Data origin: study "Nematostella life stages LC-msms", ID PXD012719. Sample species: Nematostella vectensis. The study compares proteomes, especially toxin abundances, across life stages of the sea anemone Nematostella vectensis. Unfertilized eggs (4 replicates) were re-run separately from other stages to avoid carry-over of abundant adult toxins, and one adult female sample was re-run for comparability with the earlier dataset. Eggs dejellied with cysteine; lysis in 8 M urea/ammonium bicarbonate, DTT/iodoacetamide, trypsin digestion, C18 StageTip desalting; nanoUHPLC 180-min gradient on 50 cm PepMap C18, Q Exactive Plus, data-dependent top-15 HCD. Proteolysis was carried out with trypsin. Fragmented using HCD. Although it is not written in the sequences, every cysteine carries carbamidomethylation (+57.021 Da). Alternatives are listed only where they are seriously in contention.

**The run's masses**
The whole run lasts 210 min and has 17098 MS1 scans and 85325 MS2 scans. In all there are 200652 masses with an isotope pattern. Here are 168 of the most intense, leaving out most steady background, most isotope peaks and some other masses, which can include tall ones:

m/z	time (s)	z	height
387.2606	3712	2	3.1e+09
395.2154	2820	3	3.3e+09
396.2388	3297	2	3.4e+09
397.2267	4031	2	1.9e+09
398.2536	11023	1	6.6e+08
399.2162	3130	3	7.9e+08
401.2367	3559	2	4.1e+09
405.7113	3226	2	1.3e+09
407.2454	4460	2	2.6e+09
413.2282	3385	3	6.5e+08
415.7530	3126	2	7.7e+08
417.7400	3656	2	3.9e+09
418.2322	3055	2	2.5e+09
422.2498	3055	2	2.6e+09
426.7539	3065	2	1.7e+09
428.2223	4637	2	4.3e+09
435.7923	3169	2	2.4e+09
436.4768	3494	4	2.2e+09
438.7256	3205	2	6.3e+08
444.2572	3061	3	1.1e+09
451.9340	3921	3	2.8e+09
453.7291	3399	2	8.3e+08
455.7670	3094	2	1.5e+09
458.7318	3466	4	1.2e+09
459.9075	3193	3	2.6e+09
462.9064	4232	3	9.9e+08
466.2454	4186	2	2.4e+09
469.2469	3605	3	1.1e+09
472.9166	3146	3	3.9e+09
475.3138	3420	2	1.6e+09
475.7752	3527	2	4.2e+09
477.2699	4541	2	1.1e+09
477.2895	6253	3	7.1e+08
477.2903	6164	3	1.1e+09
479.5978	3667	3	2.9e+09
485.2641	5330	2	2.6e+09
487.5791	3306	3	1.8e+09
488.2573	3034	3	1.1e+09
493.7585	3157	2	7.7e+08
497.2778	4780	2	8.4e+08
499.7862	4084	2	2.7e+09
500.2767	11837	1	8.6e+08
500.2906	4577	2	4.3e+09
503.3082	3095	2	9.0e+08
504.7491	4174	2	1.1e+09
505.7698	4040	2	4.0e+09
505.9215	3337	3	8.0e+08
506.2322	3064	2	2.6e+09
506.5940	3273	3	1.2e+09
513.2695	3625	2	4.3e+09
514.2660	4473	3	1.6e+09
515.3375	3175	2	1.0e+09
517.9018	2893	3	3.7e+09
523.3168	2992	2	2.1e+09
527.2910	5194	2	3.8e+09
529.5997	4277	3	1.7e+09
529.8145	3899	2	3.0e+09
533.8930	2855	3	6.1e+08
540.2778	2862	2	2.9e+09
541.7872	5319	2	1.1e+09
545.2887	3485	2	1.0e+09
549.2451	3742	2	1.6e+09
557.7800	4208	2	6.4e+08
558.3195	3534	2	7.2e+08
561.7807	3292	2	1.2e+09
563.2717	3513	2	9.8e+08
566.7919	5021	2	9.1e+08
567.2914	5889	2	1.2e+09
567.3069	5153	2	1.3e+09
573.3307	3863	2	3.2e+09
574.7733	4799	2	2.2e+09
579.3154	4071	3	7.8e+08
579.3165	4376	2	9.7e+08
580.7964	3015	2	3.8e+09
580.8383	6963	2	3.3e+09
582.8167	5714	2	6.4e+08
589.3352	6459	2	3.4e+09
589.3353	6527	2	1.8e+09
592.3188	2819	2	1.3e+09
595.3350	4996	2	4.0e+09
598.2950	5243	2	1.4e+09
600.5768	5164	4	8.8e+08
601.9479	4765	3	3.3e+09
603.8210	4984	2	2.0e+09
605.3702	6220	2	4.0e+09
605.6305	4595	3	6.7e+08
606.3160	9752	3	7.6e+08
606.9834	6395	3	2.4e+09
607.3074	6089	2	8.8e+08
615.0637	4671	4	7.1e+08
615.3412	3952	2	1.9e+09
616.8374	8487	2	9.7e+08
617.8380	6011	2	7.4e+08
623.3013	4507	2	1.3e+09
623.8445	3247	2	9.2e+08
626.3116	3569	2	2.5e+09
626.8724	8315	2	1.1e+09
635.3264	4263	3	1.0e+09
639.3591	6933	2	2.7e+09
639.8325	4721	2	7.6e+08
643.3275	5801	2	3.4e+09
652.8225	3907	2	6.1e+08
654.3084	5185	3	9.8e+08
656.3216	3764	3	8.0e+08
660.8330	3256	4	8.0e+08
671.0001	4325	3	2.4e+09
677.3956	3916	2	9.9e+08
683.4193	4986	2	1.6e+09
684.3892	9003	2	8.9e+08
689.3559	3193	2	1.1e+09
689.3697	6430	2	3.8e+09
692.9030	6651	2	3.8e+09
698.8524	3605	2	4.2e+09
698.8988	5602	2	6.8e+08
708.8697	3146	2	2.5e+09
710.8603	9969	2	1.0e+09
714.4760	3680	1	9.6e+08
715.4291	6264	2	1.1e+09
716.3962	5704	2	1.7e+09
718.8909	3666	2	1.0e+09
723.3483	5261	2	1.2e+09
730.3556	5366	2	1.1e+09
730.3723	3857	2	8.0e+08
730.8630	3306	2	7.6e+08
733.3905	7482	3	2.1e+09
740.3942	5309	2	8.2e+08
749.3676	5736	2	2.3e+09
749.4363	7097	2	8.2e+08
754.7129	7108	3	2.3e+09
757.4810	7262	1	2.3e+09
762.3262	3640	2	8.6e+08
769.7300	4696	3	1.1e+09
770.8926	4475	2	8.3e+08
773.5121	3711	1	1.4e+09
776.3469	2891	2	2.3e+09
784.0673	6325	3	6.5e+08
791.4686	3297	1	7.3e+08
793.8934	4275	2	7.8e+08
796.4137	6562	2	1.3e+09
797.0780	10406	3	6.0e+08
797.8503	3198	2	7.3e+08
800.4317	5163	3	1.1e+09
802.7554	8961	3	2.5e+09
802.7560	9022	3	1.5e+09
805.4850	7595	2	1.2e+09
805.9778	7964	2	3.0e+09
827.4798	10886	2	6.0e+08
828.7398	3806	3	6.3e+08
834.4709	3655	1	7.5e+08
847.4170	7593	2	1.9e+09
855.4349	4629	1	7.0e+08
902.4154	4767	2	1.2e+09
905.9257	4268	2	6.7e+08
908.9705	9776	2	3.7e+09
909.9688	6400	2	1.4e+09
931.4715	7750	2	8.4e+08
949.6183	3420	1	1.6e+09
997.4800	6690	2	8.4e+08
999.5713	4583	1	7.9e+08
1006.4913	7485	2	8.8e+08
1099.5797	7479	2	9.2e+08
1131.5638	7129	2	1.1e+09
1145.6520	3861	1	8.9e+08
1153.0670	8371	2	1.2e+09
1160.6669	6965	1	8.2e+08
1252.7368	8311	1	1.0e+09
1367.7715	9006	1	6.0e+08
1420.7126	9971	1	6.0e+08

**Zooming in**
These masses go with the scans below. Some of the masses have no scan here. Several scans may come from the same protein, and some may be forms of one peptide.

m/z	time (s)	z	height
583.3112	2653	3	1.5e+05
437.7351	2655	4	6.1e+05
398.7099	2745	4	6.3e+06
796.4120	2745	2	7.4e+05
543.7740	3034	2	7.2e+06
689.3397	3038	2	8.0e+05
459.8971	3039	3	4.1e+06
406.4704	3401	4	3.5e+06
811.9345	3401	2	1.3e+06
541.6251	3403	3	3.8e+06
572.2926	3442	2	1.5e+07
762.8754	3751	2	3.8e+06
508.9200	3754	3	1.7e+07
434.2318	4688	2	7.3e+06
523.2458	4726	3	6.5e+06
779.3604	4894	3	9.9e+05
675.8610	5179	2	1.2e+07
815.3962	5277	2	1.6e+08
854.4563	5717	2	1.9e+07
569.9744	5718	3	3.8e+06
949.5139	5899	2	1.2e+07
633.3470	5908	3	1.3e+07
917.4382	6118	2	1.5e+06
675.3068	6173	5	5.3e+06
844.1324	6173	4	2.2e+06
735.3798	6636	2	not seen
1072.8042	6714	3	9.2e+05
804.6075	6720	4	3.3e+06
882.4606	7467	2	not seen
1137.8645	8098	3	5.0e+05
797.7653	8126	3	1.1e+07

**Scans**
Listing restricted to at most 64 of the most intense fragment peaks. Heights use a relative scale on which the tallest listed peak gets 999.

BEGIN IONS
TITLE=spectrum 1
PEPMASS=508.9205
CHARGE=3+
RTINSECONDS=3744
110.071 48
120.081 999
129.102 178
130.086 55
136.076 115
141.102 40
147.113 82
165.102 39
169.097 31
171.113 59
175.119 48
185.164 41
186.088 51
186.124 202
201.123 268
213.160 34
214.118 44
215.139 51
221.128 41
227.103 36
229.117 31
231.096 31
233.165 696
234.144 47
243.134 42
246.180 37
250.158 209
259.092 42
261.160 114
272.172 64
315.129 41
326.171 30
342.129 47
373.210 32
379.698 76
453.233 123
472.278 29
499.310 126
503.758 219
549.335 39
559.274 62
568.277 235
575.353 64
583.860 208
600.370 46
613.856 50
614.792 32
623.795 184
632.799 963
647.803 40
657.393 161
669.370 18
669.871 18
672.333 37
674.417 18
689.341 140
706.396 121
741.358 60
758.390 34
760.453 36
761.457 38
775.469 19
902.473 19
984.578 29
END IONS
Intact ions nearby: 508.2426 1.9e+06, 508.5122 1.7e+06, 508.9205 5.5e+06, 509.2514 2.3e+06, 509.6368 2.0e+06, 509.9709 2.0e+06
Best match: FIEETFGSDARPR
Probability: 99%
Source protein: Alpha-mannosidase (NEMVEDRAFT_v1g244860, A7SFA1)
Identified fragments:
120.081,immonium F
632.799,y11^2+
233.165,a2
568.277,y10^2+
503.758,y9^2+
250.158,y4^2+
623.795,y11-H2O^2+
689.341,y12^2+
499.310,y4
453.233,y8^2+
261.160,b2
379.698,y7^2+
272.172,y2
559.274,y10-H2O^2+
741.358,y7-NH3
215.139,internal-IE-CO
175.119,y1
243.134,internal-IE
259.092,internal-EE
758.390,y7
231.096,internal-ET

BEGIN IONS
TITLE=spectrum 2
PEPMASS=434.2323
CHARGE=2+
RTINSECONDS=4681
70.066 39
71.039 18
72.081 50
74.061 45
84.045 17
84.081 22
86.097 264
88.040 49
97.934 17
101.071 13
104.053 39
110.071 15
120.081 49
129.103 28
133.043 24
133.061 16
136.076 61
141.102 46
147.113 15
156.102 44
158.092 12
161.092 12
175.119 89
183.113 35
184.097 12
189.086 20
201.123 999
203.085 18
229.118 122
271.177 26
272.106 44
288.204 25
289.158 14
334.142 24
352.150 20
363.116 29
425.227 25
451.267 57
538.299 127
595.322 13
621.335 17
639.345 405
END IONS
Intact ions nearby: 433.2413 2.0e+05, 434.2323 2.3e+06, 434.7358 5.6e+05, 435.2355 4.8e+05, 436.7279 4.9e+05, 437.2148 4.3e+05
Best match: DITSYIR
Probability: 99%
Source protein: Alpha-mannosidase (NEMVEDRAFT_v1g244860, A7SFA1)
Identified fragments:
201.123,a2
639.345,y5
86.097,immonium L/I
538.299,y4
229.118,b2
175.119,y1
136.076,immonium Y
451.267,y3
88.040,a1
74.061,immonium T
271.177,y2-NH3
288.204,y2
425.227,prec-H2O^2+
334.142,internal-TSY-H2O
189.086,internal-TS
352.150,internal-TSY
621.335,y5-H2O
161.092,internal-TS-CO
158.092,y1-NH3

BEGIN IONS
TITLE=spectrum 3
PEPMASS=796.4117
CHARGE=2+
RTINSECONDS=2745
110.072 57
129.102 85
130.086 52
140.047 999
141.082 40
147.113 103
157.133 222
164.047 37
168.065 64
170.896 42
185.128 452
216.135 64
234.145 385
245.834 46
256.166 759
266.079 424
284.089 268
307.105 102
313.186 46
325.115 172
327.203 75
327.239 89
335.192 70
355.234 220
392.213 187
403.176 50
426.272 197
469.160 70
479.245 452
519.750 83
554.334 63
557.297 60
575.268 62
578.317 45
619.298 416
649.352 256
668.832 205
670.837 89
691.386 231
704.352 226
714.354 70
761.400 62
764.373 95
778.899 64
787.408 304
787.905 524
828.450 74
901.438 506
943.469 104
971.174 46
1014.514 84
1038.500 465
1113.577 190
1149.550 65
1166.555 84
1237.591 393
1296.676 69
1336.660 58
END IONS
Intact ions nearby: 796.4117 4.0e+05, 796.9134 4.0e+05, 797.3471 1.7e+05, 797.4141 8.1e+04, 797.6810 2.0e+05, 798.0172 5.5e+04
Best match: ALAVAQHHDAVSGTSK
Probability: 99%
Source protein: Alpha-mannosidase (NEMVEDRAFT_v1g244860, A7SFA1)
Identified fragments:
256.166,b3
787.905,prec-NH3^2+
901.438,y9
1038.500,y10
185.128,b2
479.245,y5
619.298,y12^2+
1237.591,y12
234.145,y2
787.408,prec-H2O^2+
649.352,y7
691.386,b7
704.352,y14^2+
157.133,a2
355.234,b4
668.832,y13^2+
426.272,b5
1113.577,b11
392.213,y4
943.469,b9
147.113,y1
764.373,y8
327.239,a4
670.837,b14-H2O^2+
129.102,y1-H2O
1014.514,b10
1166.555,y11
519.750,y10^2+
828.450,b8
714.354,b15-H2O^2+
335.192,y3
216.135,y2-H2O
554.334,b6
575.268,y11-NH3^2+
557.297,b11^2+
1336.660,y13
110.072,immonium H
130.086,y1-NH3
578.317,y6

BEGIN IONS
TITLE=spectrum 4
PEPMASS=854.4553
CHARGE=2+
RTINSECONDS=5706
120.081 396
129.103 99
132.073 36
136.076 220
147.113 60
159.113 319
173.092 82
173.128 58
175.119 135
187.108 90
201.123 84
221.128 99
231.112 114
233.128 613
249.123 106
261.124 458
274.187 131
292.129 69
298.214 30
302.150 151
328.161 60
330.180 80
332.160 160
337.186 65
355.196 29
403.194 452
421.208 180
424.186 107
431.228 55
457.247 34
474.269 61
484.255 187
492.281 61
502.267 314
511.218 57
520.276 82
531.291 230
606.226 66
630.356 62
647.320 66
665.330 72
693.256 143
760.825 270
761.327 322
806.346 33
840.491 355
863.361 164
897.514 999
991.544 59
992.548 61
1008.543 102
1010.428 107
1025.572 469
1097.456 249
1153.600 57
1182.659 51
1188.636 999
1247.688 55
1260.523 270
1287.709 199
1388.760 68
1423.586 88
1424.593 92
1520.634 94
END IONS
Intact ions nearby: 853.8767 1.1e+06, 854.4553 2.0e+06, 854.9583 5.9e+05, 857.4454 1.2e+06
Best match: ATFTVYQGPLVQEVR
Probability: 99%
Source protein: Alpha-mannosidase (NEMVEDRAFT_v1g244860, A7SFA1)
Identified fragments:
897.514,y8
1188.636,y10
1025.572,y9
403.194,b4-H2O
120.081,immonium F
840.491,y7
502.267,b5-H2O
531.291,y4
136.076,immonium Y
1287.709,y11
421.208,b4
302.150,b3-H2O
175.119,y1
274.187,y2
231.112,internal-TF-H2O
249.123,internal-TF
1008.543,y9-NH3
221.128,internal-TF-CO
201.123,internal-TV
173.092,b2
520.276,b5
665.330,b6-H2O
292.129,internal-YQ
1388.760,y12
630.356,y5
492.281,a5
173.128,internal-TV-CO

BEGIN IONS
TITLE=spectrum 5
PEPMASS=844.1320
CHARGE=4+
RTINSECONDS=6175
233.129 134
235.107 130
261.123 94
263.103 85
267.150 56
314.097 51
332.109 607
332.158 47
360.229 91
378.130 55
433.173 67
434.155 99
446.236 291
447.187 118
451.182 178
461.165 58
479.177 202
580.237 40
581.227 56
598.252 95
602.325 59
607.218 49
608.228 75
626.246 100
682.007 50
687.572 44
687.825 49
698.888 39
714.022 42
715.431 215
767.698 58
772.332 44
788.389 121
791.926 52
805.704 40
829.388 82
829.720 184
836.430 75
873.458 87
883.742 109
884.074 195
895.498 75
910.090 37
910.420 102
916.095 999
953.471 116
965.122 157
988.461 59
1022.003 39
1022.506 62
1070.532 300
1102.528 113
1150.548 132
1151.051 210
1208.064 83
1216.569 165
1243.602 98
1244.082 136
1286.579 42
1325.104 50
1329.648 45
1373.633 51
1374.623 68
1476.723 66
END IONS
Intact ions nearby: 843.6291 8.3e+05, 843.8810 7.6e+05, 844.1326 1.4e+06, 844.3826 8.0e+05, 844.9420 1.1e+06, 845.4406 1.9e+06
Best match: TDDFFPYADCPHCYWTGYFTSRPALKR isolated at M+2
Probability: 99%
Source protein: Alpha-mannosidase (NEMVEDRAFT_v1g244860, A7SFA1)
Identified fragments:
916.095,y22^3+
332.109,b3
1070.532,y17^2+
1151.051,y18^2+ 13C
479.177,b4
884.074,y21^3+ 13C
829.720,y20^3+ 13C
451.182,a4
965.122,y23^3+
233.129,internal-PY-CO
1150.548,y18^2+
235.107,internal-YA
447.187,internal-PYAD
953.471,y15^2+
883.742,y21^3+
626.246,b5
598.252,a5
261.123,internal-PY
873.458,y14^2+
263.103,internal-DF
1208.064,y19^2+
829.388,y20^3+
608.228,b5-H2O
1022.506,y16^2+ 13C
461.165,b4-H2O
378.130,internal-DDF
791.926,y13^2+
314.097,b3-H2O
1373.633,y22^2+
1325.104,y21^2+
607.218,internal-PYADC
332.158,internal-PYA
714.022,y17^3+
805.704,y19^3+
1022.003,y16^2+
698.888,y12^2+

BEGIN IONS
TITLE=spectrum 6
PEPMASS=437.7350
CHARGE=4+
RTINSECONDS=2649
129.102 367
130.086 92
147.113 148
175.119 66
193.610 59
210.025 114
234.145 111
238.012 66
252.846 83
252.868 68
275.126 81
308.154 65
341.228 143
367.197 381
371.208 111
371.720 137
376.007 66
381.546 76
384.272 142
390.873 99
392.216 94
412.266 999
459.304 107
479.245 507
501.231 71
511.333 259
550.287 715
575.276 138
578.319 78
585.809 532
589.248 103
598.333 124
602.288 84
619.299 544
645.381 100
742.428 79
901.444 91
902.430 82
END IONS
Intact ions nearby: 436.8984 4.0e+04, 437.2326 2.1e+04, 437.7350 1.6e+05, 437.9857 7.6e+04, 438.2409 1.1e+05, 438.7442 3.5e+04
Compared with scan 3, this peptide measures about 156.10 Da heavier. Recurring here: scan 3's y1, y2, y4, y5, y6, y9 and y12^2+. Moved by the same mass: that scan's b2 to 341.228 (b3 here), b3 to 412.266 (b4 here), b4 to 511.333 (b5 here).
Best match: RALAVAQHHDAVSGTSK
Probability: 99%
Source protein: Alpha-mannosidase (NEMVEDRAFT_v1g244860, A7SFA1)
Identified fragments:
412.266,b4
550.287,b10^2+
619.299,y12^2+
585.809,b11^2+
479.245,y5
367.197,b10^3+
129.102,y1-H2O
511.333,b5
147.113,y1
341.228,b3
384.272,a4
575.276,y11-NH3^2+
234.145,y2
390.873,b11^3+
392.216,y4
130.086,y1-NH3
901.444,y9
275.126,internal-HH
578.319,y6

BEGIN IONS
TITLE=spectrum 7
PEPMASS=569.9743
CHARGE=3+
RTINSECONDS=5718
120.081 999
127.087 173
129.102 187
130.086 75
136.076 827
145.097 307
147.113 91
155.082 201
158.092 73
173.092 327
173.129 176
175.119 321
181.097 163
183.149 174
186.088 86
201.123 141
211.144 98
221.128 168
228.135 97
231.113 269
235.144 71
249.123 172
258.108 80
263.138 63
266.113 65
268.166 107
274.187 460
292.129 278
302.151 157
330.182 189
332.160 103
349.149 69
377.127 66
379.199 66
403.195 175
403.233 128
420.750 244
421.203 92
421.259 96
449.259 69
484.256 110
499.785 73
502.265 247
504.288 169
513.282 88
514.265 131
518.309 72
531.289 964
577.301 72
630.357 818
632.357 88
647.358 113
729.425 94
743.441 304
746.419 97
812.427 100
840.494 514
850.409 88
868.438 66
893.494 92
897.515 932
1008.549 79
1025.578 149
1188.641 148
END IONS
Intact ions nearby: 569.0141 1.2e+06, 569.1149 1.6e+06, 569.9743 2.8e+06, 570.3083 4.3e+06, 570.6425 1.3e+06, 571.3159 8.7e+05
Same neutral mass as scan 4, in a different charge state and at about the same time. Shared peaks include scan 4's y1, y2, y4, y5, y7, y8, y9 and y10.
Best match: ATFTVYQGPLVQEVR
Probability: 99%
Source protein: Alpha-mannosidase (NEMVEDRAFT_v1g244860, A7SFA1)
Identified fragments:
120.081,immonium F
531.289,y4
897.515,y8
136.076,immonium Y
630.357,y5
840.494,y7
274.187,y2
173.092,b2
175.119,y1
145.097,a2
743.441,y6
292.129,internal-YQ
231.113,internal-TF-H2O
502.265,b5-H2O
420.750,y7^2+
155.082,b2-H2O
173.129,internal-TV-CO
403.195,b4-H2O
183.149,internal-PL-CO
249.123,internal-TF
504.288,y9-H2O^2+
221.128,internal-TF-CO
302.151,b3-H2O
1025.578,y9
1188.641,y10
201.123,internal-TV
514.265,y4-NH3
403.233,y3
268.166,internal-GPL
211.144,internal-PL
228.135,internal-VQ
513.282,y4-H2O
850.409,b8-H2O
186.088,internal-QG
258.108,internal-QE
1008.549,y9-NH3
158.092,y1-NH3
235.144,internal-VY-CO
349.149,internal-YQG
449.259,y8^2+
263.138,internal-VY

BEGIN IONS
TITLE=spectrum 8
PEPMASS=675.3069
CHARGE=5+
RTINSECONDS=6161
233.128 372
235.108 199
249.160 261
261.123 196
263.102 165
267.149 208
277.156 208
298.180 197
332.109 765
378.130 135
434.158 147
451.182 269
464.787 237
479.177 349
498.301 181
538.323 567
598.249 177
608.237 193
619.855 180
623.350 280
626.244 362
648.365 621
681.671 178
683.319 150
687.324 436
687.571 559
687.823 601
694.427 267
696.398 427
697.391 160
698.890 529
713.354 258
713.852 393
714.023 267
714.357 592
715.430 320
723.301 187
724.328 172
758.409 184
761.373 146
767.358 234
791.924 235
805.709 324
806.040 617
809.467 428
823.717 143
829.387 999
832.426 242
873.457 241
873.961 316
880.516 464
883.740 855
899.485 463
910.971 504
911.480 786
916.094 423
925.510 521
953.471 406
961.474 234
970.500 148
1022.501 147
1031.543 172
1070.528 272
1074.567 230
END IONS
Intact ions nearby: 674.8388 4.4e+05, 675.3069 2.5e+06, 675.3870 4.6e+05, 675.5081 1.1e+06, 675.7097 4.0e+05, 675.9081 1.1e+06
Best match: TDDFFPYADCPHCYWTGYFTSRPALKR isolated at M+1
Probability: 99%
Source protein: Alpha-mannosidase (NEMVEDRAFT_v1g244860, A7SFA1)
Identified fragments:
829.387,y20^3+
883.740,y21^3+
332.109,b3
648.365,y11^2+
806.040,y19^3+ 13C
714.357,y17^3+ 13C
538.323,y9^2+
698.890,y12^2+
916.094,y22^3+
953.471,y15^2+
626.244,b5
479.177,b4
805.709,y19^3+
873.961,y14^2+ 13C
1070.528,y17^2+
451.182,a4
714.023,y17^3+
873.457,y14^2+
464.787,y8^2+
791.924,y13^2+
767.358,y18^3+
608.237,b5-H2O
723.301,b6
619.855,y10^2+
681.671,y16^3+
598.249,a5
378.130,internal-DDF

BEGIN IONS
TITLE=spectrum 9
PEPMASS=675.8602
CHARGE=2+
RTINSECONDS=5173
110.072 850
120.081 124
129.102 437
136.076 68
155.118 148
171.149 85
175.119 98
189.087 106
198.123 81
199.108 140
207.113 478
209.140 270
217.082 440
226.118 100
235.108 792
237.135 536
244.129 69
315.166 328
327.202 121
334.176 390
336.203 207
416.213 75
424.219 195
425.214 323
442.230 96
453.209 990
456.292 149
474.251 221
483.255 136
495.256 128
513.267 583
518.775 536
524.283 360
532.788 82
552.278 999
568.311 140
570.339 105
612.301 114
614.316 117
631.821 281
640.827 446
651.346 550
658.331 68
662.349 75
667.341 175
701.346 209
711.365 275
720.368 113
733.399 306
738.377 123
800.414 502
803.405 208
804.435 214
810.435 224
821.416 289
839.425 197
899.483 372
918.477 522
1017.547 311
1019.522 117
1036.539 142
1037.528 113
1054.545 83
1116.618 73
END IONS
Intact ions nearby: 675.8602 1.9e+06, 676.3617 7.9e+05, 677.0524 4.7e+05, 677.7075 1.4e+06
Best match: SFVVNAYNPIAR
Probability: 99%
Source protein: Alpha-mannosidase (NEMVEDRAFT_v1g244860, A7SFA1)
Identified fragments:
235.108,b2
918.477,y8
207.113,a2
334.176,b3
1017.547,y9
733.399,y6
804.435,y7
456.292,y4
120.081,immonium F
570.339,y5
175.119,y1
1116.618,y10
136.076,immonium Y

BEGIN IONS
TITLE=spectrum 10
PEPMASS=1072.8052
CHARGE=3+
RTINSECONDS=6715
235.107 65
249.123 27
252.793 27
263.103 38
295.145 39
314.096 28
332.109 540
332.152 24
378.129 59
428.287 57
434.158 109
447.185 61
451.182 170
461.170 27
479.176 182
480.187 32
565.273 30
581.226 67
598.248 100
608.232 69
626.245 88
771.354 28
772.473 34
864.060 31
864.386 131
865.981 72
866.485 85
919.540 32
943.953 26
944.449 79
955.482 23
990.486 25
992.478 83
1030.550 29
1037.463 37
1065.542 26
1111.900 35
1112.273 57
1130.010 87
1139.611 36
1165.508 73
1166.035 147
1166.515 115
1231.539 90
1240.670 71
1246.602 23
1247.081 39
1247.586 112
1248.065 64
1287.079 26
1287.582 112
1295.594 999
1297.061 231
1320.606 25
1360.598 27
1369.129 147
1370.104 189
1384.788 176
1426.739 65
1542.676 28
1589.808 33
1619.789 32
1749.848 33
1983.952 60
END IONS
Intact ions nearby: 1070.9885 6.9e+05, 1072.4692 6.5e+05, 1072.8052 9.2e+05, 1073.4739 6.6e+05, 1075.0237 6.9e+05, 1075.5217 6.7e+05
Best match: TDDFFPYADCPHCYWTGYFTSRPALK isolated at M+1
Probability: 99%
Source protein: Alpha-mannosidase (NEMVEDRAFT_v1g244860, A7SFA1)
Identified fragments:
1295.594,y21^2+
332.109,b3
479.176,b4
451.182,a4
1369.129,y22^2+
1287.582,y21-NH3^2+ 13C
598.248,a5
626.245,b5
1130.010,y18^2+
992.478,y16^2+
944.449,y15^2+ 13C
1240.670,y11
608.232,b5-H2O
1426.739,y12
235.107,internal-YA
447.185,internal-PYAD
1983.952,y16
378.129,internal-DDF
428.287,y4
295.145,internal-FF
263.103,internal-DF
1139.611,y10
772.473,y7
1749.848,y14
1589.808,y13
919.540,y8
314.096,b3-H2O
461.170,b4-H2O
1360.598,y22-NH3^2+
249.123,internal-FT
943.953,y15^2+
1287.079,y21-NH3^2+

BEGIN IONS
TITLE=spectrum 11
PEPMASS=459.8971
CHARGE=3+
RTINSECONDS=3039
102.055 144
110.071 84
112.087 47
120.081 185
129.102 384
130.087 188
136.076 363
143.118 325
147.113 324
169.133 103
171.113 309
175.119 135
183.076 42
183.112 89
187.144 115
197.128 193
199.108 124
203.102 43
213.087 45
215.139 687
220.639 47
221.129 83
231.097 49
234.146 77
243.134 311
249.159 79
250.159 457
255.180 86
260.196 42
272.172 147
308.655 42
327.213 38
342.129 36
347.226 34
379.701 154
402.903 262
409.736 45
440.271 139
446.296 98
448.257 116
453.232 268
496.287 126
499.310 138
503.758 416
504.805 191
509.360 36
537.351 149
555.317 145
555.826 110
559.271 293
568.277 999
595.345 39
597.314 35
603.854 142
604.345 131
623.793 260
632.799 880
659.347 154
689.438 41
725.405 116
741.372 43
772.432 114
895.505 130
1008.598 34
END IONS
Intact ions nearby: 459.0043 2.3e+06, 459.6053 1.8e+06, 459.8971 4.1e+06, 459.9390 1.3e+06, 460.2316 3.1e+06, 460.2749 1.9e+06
Against scan 1, this peptide measures about 147.07 Da lighter. Shared peaks include that scan's y2, y4, y4^2+, y7^2+, y8^2+, y9^2+, y10^2+ and y11^2+.
Best match: IEETFGSDARPR
Probability: 99%
Source protein: Alpha-mannosidase (NEMVEDRAFT_v1g244860, A7SFA1)
Identified fragments:
568.277,y10^2+
632.799,y11^2+
215.139,a2
250.159,y4^2+
503.758,y9^2+
243.134,b2
559.271,y10-H2O^2+
453.232,y8^2+
623.793,y11-H2O^2+
120.081,immonium F
379.701,y7^2+
272.172,y2
102.055,immonium E
499.310,y4
175.119,y1
231.097,internal-ET
112.087,immonium R-NH3
213.087,internal-ET-H2O
203.102,internal-ET-CO
597.314,y5-NH3

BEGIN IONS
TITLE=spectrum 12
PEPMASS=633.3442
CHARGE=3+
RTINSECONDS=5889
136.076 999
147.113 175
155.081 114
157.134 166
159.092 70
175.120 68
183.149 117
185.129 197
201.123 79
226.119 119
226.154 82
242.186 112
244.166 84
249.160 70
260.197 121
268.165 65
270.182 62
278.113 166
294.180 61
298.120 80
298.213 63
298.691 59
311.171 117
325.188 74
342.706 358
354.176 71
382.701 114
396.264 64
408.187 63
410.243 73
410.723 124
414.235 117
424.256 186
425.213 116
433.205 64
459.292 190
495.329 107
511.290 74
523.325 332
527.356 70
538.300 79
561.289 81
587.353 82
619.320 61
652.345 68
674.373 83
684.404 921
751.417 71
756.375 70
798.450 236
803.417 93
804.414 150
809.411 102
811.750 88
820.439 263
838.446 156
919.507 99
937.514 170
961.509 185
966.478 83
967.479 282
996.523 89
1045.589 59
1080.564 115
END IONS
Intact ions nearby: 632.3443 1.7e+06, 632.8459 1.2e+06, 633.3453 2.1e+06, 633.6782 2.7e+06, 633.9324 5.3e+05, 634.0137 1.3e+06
Best match: VPVNLPMSVYNPQGAAIK
Probability: 99%
Source protein: Alpha-mannosidase (NEMVEDRAFT_v1g244860, A7SFA1)
Identified fragments:
136.076,immonium Y
684.404,y7
342.706,y7^2+
523.325,b5
820.439,b8-H2O
798.450,y8
185.129,internal-AI
459.292,y5
424.256,internal-PVNL
961.509,y9
147.113,y1
937.514,b9
157.134,internal-AI-CO
278.113,internal-YN
838.446,b8
260.197,y2
226.119,internal-PQ
311.171,internal-PVN
425.213,internal-PQGAA
242.186,y2-H2O
495.329,a5
919.507,b9-H2O
587.353,y6
538.300,internal-PQGAAI
325.188,internal-NLP
410.243,b4
751.417,b7
354.176,internal-PQGA
652.345,internal-PVNLPM
294.180,y6^2+

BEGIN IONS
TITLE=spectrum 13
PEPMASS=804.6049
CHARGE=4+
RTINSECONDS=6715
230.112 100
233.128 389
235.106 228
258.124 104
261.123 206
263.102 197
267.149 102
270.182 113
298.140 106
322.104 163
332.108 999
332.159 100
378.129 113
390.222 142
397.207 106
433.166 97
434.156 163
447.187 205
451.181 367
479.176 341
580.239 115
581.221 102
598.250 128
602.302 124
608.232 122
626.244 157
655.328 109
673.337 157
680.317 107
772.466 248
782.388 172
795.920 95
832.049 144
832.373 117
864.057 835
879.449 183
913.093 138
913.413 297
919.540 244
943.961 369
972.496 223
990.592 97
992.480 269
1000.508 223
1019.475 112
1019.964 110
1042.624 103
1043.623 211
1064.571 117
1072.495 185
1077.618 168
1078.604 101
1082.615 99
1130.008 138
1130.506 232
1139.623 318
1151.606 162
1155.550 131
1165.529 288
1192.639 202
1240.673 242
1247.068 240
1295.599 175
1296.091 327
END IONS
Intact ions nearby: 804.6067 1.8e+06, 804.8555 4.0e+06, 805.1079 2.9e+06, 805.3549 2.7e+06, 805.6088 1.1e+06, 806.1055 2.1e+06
Best match: TDDFFPYADCPHCYWTGYFTSRPALK
Probability: 99%
Source protein: Alpha-mannosidase (NEMVEDRAFT_v1g244860, A7SFA1)
Identified fragments:
332.108,b3
864.057,y21^3+
233.128,internal-PY-CO
943.961,y15^2+
451.181,a4
479.176,b4
1296.091,y21^2+ 13C
1139.623,y10
1165.529,y19^2+
992.480,y16^2+
772.466,y7
919.540,y8
1240.673,y11
1247.068,y20^2+
1130.506,y18^2+ 13C
235.106,internal-YA
261.123,internal-PY
447.187,internal-PYAD
263.102,internal-DF
1072.495,y17^2+
1295.599,y21^2+
626.244,b5
1130.008,y18^2+
913.093,y22^3+
598.250,a5
608.232,b5-H2O
1064.571,y9-H2O
378.129,internal-DDF
332.159,internal-PYA
1082.615,y9

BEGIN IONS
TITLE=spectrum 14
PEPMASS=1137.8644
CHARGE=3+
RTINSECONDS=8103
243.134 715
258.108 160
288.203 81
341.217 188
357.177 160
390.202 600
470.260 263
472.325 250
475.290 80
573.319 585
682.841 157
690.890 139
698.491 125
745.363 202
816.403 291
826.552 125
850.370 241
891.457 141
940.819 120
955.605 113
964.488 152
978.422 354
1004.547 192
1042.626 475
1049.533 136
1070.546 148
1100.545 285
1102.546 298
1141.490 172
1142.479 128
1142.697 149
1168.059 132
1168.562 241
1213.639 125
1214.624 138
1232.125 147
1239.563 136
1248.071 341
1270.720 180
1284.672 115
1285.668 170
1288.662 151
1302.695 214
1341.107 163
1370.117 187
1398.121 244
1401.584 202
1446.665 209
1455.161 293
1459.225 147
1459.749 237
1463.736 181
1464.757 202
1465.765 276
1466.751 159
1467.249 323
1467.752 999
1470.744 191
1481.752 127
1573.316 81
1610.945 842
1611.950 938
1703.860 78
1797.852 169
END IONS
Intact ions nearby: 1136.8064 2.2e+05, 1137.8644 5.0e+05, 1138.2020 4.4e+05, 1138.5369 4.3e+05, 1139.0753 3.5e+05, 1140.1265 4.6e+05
Best match: LEFINGGWCMNDEAATHYNAIIDQMTVGLK
Probability: 90%
Source protein: Alpha-mannosidase (NEMVEDRAFT_v1g244860, A7SFA1)
Identified fragments:
243.134,b2
390.202,b3
1248.071,y22^2+
1102.546,y20^2+
1455.161,y26^2+
1465.765,y13
470.260,internal-IIDQ
1398.121,y25^2+
1168.562,y21^2+ 13C
1302.695,y12
1446.665,y26-NH3^2+
1004.547,y9
1285.668,y12-NH3
1341.107,y23^2+
357.177,internal-IDQ
891.457,y8
1239.563,y22-NH3^2+
1168.059,y21^2+
1703.860,y15

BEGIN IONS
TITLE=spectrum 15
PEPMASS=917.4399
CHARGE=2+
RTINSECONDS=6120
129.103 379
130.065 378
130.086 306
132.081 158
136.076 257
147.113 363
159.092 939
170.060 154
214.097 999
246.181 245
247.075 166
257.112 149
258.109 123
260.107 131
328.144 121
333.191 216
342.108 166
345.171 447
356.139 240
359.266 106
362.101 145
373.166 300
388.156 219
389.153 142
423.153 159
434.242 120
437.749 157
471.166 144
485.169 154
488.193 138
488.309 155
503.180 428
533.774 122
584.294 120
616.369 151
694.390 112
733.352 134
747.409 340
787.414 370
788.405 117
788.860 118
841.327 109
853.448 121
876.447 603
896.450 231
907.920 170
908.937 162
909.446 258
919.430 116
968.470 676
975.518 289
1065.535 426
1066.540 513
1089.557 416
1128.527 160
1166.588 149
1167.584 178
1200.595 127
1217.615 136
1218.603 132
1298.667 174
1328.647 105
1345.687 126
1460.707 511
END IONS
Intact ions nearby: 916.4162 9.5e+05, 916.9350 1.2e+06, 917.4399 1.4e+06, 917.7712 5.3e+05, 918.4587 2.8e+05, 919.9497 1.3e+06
Best match: WWDQQNVEMQEIVK isolated at M+1
Probability: 99%
Source protein: Alpha-mannosidase (NEMVEDRAFT_v1g244860, A7SFA1)
Identified fragments:
159.092,immonium W
876.447,y7
1460.707,y12
345.171,a2
1089.557,y9
129.103,y1-H2O
147.113,y1
747.409,y6
130.086,y1-NH3
373.166,b2
975.518,y8
246.181,y2
488.309,y4
616.369,y5
488.193,b3
1217.615,y10
1200.595,y10-NH3
1345.687,y11
841.327,b6-NH3
359.266,y3
1328.647,y11-NH3

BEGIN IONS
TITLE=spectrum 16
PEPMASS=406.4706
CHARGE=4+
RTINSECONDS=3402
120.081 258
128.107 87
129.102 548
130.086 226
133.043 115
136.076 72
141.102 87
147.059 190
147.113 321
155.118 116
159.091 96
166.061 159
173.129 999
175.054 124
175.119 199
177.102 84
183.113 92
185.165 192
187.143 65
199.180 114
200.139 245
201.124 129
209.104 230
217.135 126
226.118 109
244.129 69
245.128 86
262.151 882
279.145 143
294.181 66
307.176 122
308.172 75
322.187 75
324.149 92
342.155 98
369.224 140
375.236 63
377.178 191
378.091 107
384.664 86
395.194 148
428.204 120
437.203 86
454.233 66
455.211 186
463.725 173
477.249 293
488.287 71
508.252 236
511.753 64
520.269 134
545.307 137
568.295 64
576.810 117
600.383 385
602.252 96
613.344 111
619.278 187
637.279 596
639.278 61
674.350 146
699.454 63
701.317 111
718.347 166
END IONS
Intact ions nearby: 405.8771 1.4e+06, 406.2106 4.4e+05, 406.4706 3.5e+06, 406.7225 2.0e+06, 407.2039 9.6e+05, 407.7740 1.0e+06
Best match: NLDKLIAHVNQDSR
Probability: 99%
Source protein: Alpha-mannosidase (NEMVEDRAFT_v1g244860, A7SFA1)
Identified fragments:
262.151,y2
200.139,a2
175.119,y1
377.178,y3
619.278,y5
455.211,y8-NH3^2+
463.725,y8^2+
718.347,y6
520.269,y9^2+
428.204,y7^2+
576.810,y10^2+
701.317,y6-NH3
602.252,y5-NH3
245.128,y2-NH3
322.187,internal-IAH
308.172,internal-AHV
454.233,b4-NH3
511.753,y9-NH3^2+
568.295,y10-NH3^2+

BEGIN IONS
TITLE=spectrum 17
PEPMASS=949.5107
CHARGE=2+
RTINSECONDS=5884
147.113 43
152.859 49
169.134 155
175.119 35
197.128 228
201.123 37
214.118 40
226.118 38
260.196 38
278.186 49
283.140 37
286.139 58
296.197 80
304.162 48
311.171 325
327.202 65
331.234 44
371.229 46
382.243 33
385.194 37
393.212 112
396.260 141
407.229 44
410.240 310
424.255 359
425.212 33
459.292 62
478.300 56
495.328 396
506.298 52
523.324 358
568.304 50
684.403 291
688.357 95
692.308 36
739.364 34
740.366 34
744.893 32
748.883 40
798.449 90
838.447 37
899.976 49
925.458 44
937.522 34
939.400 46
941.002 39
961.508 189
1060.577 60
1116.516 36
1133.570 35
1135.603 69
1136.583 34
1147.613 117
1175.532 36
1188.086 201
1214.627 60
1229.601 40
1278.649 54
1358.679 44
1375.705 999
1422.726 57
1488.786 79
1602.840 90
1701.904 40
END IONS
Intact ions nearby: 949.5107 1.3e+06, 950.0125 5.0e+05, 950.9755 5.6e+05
The same neutral mass as scan 12, at another charge and at about the same time. Shared peaks include scan 12's b8, b9, y1, y2, y5, y7, y8 and y9.
Best match: VPVNLPMSVYNPQGAAIK
Probability: 99%
Source protein: Alpha-mannosidase (NEMVEDRAFT_v1g244860, A7SFA1)
Identified fragments:
1375.705,y13
495.328,a5
424.255,internal-PVNL
523.324,b5
311.171,internal-PVN
410.240,b4
684.403,y7
197.128,b2
961.508,y9
169.134,a2
1147.613,y11
393.212,b4-NH3
688.357,y13^2+
1602.840,y15
798.449,y8
296.197,b3
1488.786,y14
327.202,internal-VNL
459.292,y5
1214.627,b11
1060.577,y10
1278.649,y12
506.298,b5-NH3
278.186,b3-H2O
899.976,y17^2+
331.234,y3
1358.679,y13-NH3
147.113,y1
214.118,internal-VN
1701.904,y16
941.002,prec-NH3^2+
260.196,y2
226.118,internal-PQ
838.447,b8
283.140,internal-PQG
692.308,internal-PMSVYN
937.522,b9
382.243,a4
425.212,internal-PQGAA
744.893,y14^2+

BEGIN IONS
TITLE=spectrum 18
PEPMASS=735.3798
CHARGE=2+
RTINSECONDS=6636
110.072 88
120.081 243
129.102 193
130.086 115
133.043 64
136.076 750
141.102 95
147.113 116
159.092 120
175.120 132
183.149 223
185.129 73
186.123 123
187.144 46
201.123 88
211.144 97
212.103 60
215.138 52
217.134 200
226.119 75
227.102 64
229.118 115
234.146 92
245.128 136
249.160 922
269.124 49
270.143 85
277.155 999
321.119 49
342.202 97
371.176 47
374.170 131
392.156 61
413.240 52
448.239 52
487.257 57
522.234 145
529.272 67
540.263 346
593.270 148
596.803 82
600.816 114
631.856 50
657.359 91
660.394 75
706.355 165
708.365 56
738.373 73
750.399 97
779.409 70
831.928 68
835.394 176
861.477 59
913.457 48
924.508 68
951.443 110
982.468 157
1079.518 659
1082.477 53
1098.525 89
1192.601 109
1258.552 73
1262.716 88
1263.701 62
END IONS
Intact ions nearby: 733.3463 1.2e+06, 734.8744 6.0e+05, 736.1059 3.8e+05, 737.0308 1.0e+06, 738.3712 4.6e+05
Best match: YLLPFELACQSK isolated at M+1
Probability: 99%
Source protein: SEC7 domain-containing protein (NEMVEDRAFT_v1g102625, A7S350)
Identified fragments:
277.155,b2
249.160,a2
136.076,immonium Y
1079.518,y9
540.263,y9^2+
120.081,immonium F
183.149,internal-LP-CO
217.134,internal-PF-CO
129.102,y1-H2O
835.394,y7
706.355,y6
982.468,y8
593.270,y5
522.234,y4
245.128,internal-PF
374.170,internal-PFE
147.113,y1
130.086,y1-NH3
1192.601,y10
211.144,internal-LP
234.146,y2
596.803,y10^2+
185.129,internal-LA
133.043,immonium C(cam)
487.257,internal-LPFE

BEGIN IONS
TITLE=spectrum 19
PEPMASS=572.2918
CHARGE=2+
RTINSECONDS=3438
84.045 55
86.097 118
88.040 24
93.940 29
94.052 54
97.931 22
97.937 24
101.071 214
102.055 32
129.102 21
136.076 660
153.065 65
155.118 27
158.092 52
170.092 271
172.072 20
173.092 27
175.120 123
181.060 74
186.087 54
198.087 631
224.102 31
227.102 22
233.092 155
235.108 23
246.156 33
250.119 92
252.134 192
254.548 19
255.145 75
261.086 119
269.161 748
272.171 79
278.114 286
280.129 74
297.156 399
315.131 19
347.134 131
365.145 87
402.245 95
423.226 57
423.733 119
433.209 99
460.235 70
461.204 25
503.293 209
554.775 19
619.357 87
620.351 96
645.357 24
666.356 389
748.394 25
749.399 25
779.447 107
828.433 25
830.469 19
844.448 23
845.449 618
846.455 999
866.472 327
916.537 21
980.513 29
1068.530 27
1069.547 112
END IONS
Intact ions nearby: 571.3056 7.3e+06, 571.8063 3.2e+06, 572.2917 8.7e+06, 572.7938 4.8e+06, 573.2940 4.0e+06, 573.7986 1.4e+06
Best match: YNSLYTGVAR
Probability: 99%
Source protein: Alpha-mannosidase (NEMVEDRAFT_v1g244860, A7SFA1)
Identified fragments:
136.076,immonium Y
666.356,y6
866.472,y8
278.114,b2
503.293,y5
347.134,b3-H2O
175.120,y1
261.086,b2-NH3
86.097,immonium L/I
779.447,y7
402.245,y4
250.119,a2
365.145,b3
158.092,y1-NH3
246.156,y2
980.513,y9
461.204,b4-NH3

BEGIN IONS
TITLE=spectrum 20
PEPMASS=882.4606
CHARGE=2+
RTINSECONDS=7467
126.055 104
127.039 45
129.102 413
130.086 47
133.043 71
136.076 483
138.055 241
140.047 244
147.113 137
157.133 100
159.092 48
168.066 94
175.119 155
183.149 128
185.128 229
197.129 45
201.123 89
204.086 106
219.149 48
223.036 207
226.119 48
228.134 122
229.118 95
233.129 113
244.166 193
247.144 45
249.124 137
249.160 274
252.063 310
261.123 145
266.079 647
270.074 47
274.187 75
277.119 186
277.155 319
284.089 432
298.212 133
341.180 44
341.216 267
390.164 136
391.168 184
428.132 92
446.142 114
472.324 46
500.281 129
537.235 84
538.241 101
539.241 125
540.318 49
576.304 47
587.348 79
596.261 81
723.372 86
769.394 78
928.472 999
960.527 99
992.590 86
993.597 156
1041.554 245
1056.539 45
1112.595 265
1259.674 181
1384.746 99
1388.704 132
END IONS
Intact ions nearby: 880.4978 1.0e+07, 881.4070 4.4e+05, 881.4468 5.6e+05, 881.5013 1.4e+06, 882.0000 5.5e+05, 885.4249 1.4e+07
Best match: YLVEFALPEDDIIAR
Probability: 99%
Source protein: Poly [ADP-ribose] polymerase (NEMVEDRAFT_v1g88877, A7RPC2)
Identified fragments:
928.472,y8
136.076,immonium Y
277.155,b2
249.160,a2
1112.595,y10
1041.554,y9
1259.674,y11
175.119,y1
298.212,internal-IIA
1388.704,y12
723.372,b6
587.348,y5
472.324,y4

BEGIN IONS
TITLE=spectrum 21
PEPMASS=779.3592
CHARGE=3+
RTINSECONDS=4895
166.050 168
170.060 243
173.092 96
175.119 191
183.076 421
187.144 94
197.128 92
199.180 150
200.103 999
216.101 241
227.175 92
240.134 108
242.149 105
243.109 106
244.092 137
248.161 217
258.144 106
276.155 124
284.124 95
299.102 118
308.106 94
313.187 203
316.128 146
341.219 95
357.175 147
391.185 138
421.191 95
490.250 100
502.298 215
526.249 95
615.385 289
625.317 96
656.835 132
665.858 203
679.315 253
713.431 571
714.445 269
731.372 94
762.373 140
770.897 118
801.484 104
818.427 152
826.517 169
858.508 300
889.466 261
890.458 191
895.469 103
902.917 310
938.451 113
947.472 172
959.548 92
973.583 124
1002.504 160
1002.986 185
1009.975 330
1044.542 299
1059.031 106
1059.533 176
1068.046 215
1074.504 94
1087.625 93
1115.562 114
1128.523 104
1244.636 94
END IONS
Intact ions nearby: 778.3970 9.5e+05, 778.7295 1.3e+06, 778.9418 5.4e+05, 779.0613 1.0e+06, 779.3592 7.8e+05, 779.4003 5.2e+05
Best match: ATETQPSDFKDDEFVVYDTK isolated at M+1
Probability: 85%
Source protein: Poly [ADP-ribose] polymerase (NEMVEDRAFT_v1g88877, A7RPC2)
Identified fragments:
902.917,y15^2+
248.161,y2
625.317,y5
173.092,b2
284.124,b3-H2O
526.249,y4

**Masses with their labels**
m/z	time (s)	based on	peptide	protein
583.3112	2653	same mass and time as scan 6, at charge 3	RALAVAQHHDAVSGTSK	Alpha-mannosidase (A7SFA1)
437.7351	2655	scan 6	RALAVAQHHDAVSGTSK	Alpha-mannosidase (A7SFA1)
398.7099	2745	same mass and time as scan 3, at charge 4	ALAVAQHHDAVSGTSK	Alpha-mannosidase (A7SFA1)
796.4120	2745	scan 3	ALAVAQHHDAVSGTSK	Alpha-mannosidase (A7SFA1)
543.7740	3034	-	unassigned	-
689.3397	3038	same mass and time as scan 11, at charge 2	IEETFGSDARPR	Alpha-mannosidase (A7SFA1)
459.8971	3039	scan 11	IEETFGSDARPR	Alpha-mannosidase (A7SFA1)
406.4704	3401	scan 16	NLDKLIAHVNQDSR	Alpha-mannosidase (A7SFA1)
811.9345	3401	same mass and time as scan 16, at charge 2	NLDKLIAHVNQDSR	Alpha-mannosidase (A7SFA1)
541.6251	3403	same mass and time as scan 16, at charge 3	NLDKLIAHVNQDSR	Alpha-mannosidase (A7SFA1)
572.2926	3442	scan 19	YNSLYTGVAR	Alpha-mannosidase (A7SFA1)
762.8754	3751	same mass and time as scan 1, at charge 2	FIEETFGSDARPR	Alpha-mannosidase (A7SFA1)
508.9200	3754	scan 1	FIEETFGSDARPR	Alpha-mannosidase (A7SFA1)
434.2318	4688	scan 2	DITSYIR	Alpha-mannosidase (A7SFA1)
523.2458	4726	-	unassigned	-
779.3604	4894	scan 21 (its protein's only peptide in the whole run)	ATETQPSDFKDDEFVVYDTK isolated at M+1	Poly [ADP-ribose] polymerase (A7RPC2) (rests on one peptide)
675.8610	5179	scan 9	SFVVNAYNPIAR	Alpha-mannosidase (A7SFA1)
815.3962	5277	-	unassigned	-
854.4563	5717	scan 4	ATFTVYQGPLVQEVR	Alpha-mannosidase (A7SFA1)
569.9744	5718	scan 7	ATFTVYQGPLVQEVR	Alpha-mannosidase (A7SFA1)
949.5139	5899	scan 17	VPVNLPMSVYNPQGAAIK	Alpha-mannosidase (A7SFA1)
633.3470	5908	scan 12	VPVNLPMSVYNPQGAAIK	Alpha-mannosidase (A7SFA1)
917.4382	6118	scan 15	WWDQQNVEMQEIVK isolated at M+1	Alpha-mannosidase (A7SFA1)
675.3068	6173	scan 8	TDDFFPYADCPHCYWTGYFTSRPALKR isolated at M+1	Alpha-mannosidase (A7SFA1)
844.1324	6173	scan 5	TDDFFPYADCPHCYWTGYFTSRPALKR isolated at M+2	Alpha-mannosidase (A7SFA1)
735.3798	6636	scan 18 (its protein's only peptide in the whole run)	YLLPFELACQSK isolated at M+1	SEC7 domain-containing protein (A7S350) (rests on one peptide)
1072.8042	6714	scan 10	TDDFFPYADCPHCYWTGYFTSRPALK isolated at M+1	Alpha-mannosidase (A7SFA1)
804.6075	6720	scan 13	TDDFFPYADCPHCYWTGYFTSRPALK	Alpha-mannosidase (A7SFA1)
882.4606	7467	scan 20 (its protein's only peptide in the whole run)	YLVEFALPEDDIIAR	Poly [ADP-ribose] polymerase (A7RPC2) (rests on one peptide)
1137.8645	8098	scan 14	LEFINGGWCMNDEAATHYNAIIDQMTVGLK	Alpha-mannosidase (A7SFA1)
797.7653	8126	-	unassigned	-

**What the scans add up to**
- Scans 1, 2, 3, 4, 5, 6, 7, 8, 9, 10, 11, 12, 13, 14, 15, 16, 17 and 19: 14 peptides of Alpha-mannosidase (NEMVEDRAFT_v1g244860, A7SFA1). These scans cover residues 104-117, 125-167, 309-322, 348-374, 408-424, 484-520, 654-668 and 864-873 of its 1018 residues.
- Scans 20 and 21: 2 peptides of Poly [ADP-ribose] polymerase (NEMVEDRAFT_v1g88877, A7RPC2). These scans cover residues 303-322 and 328-342 of its 930 residues.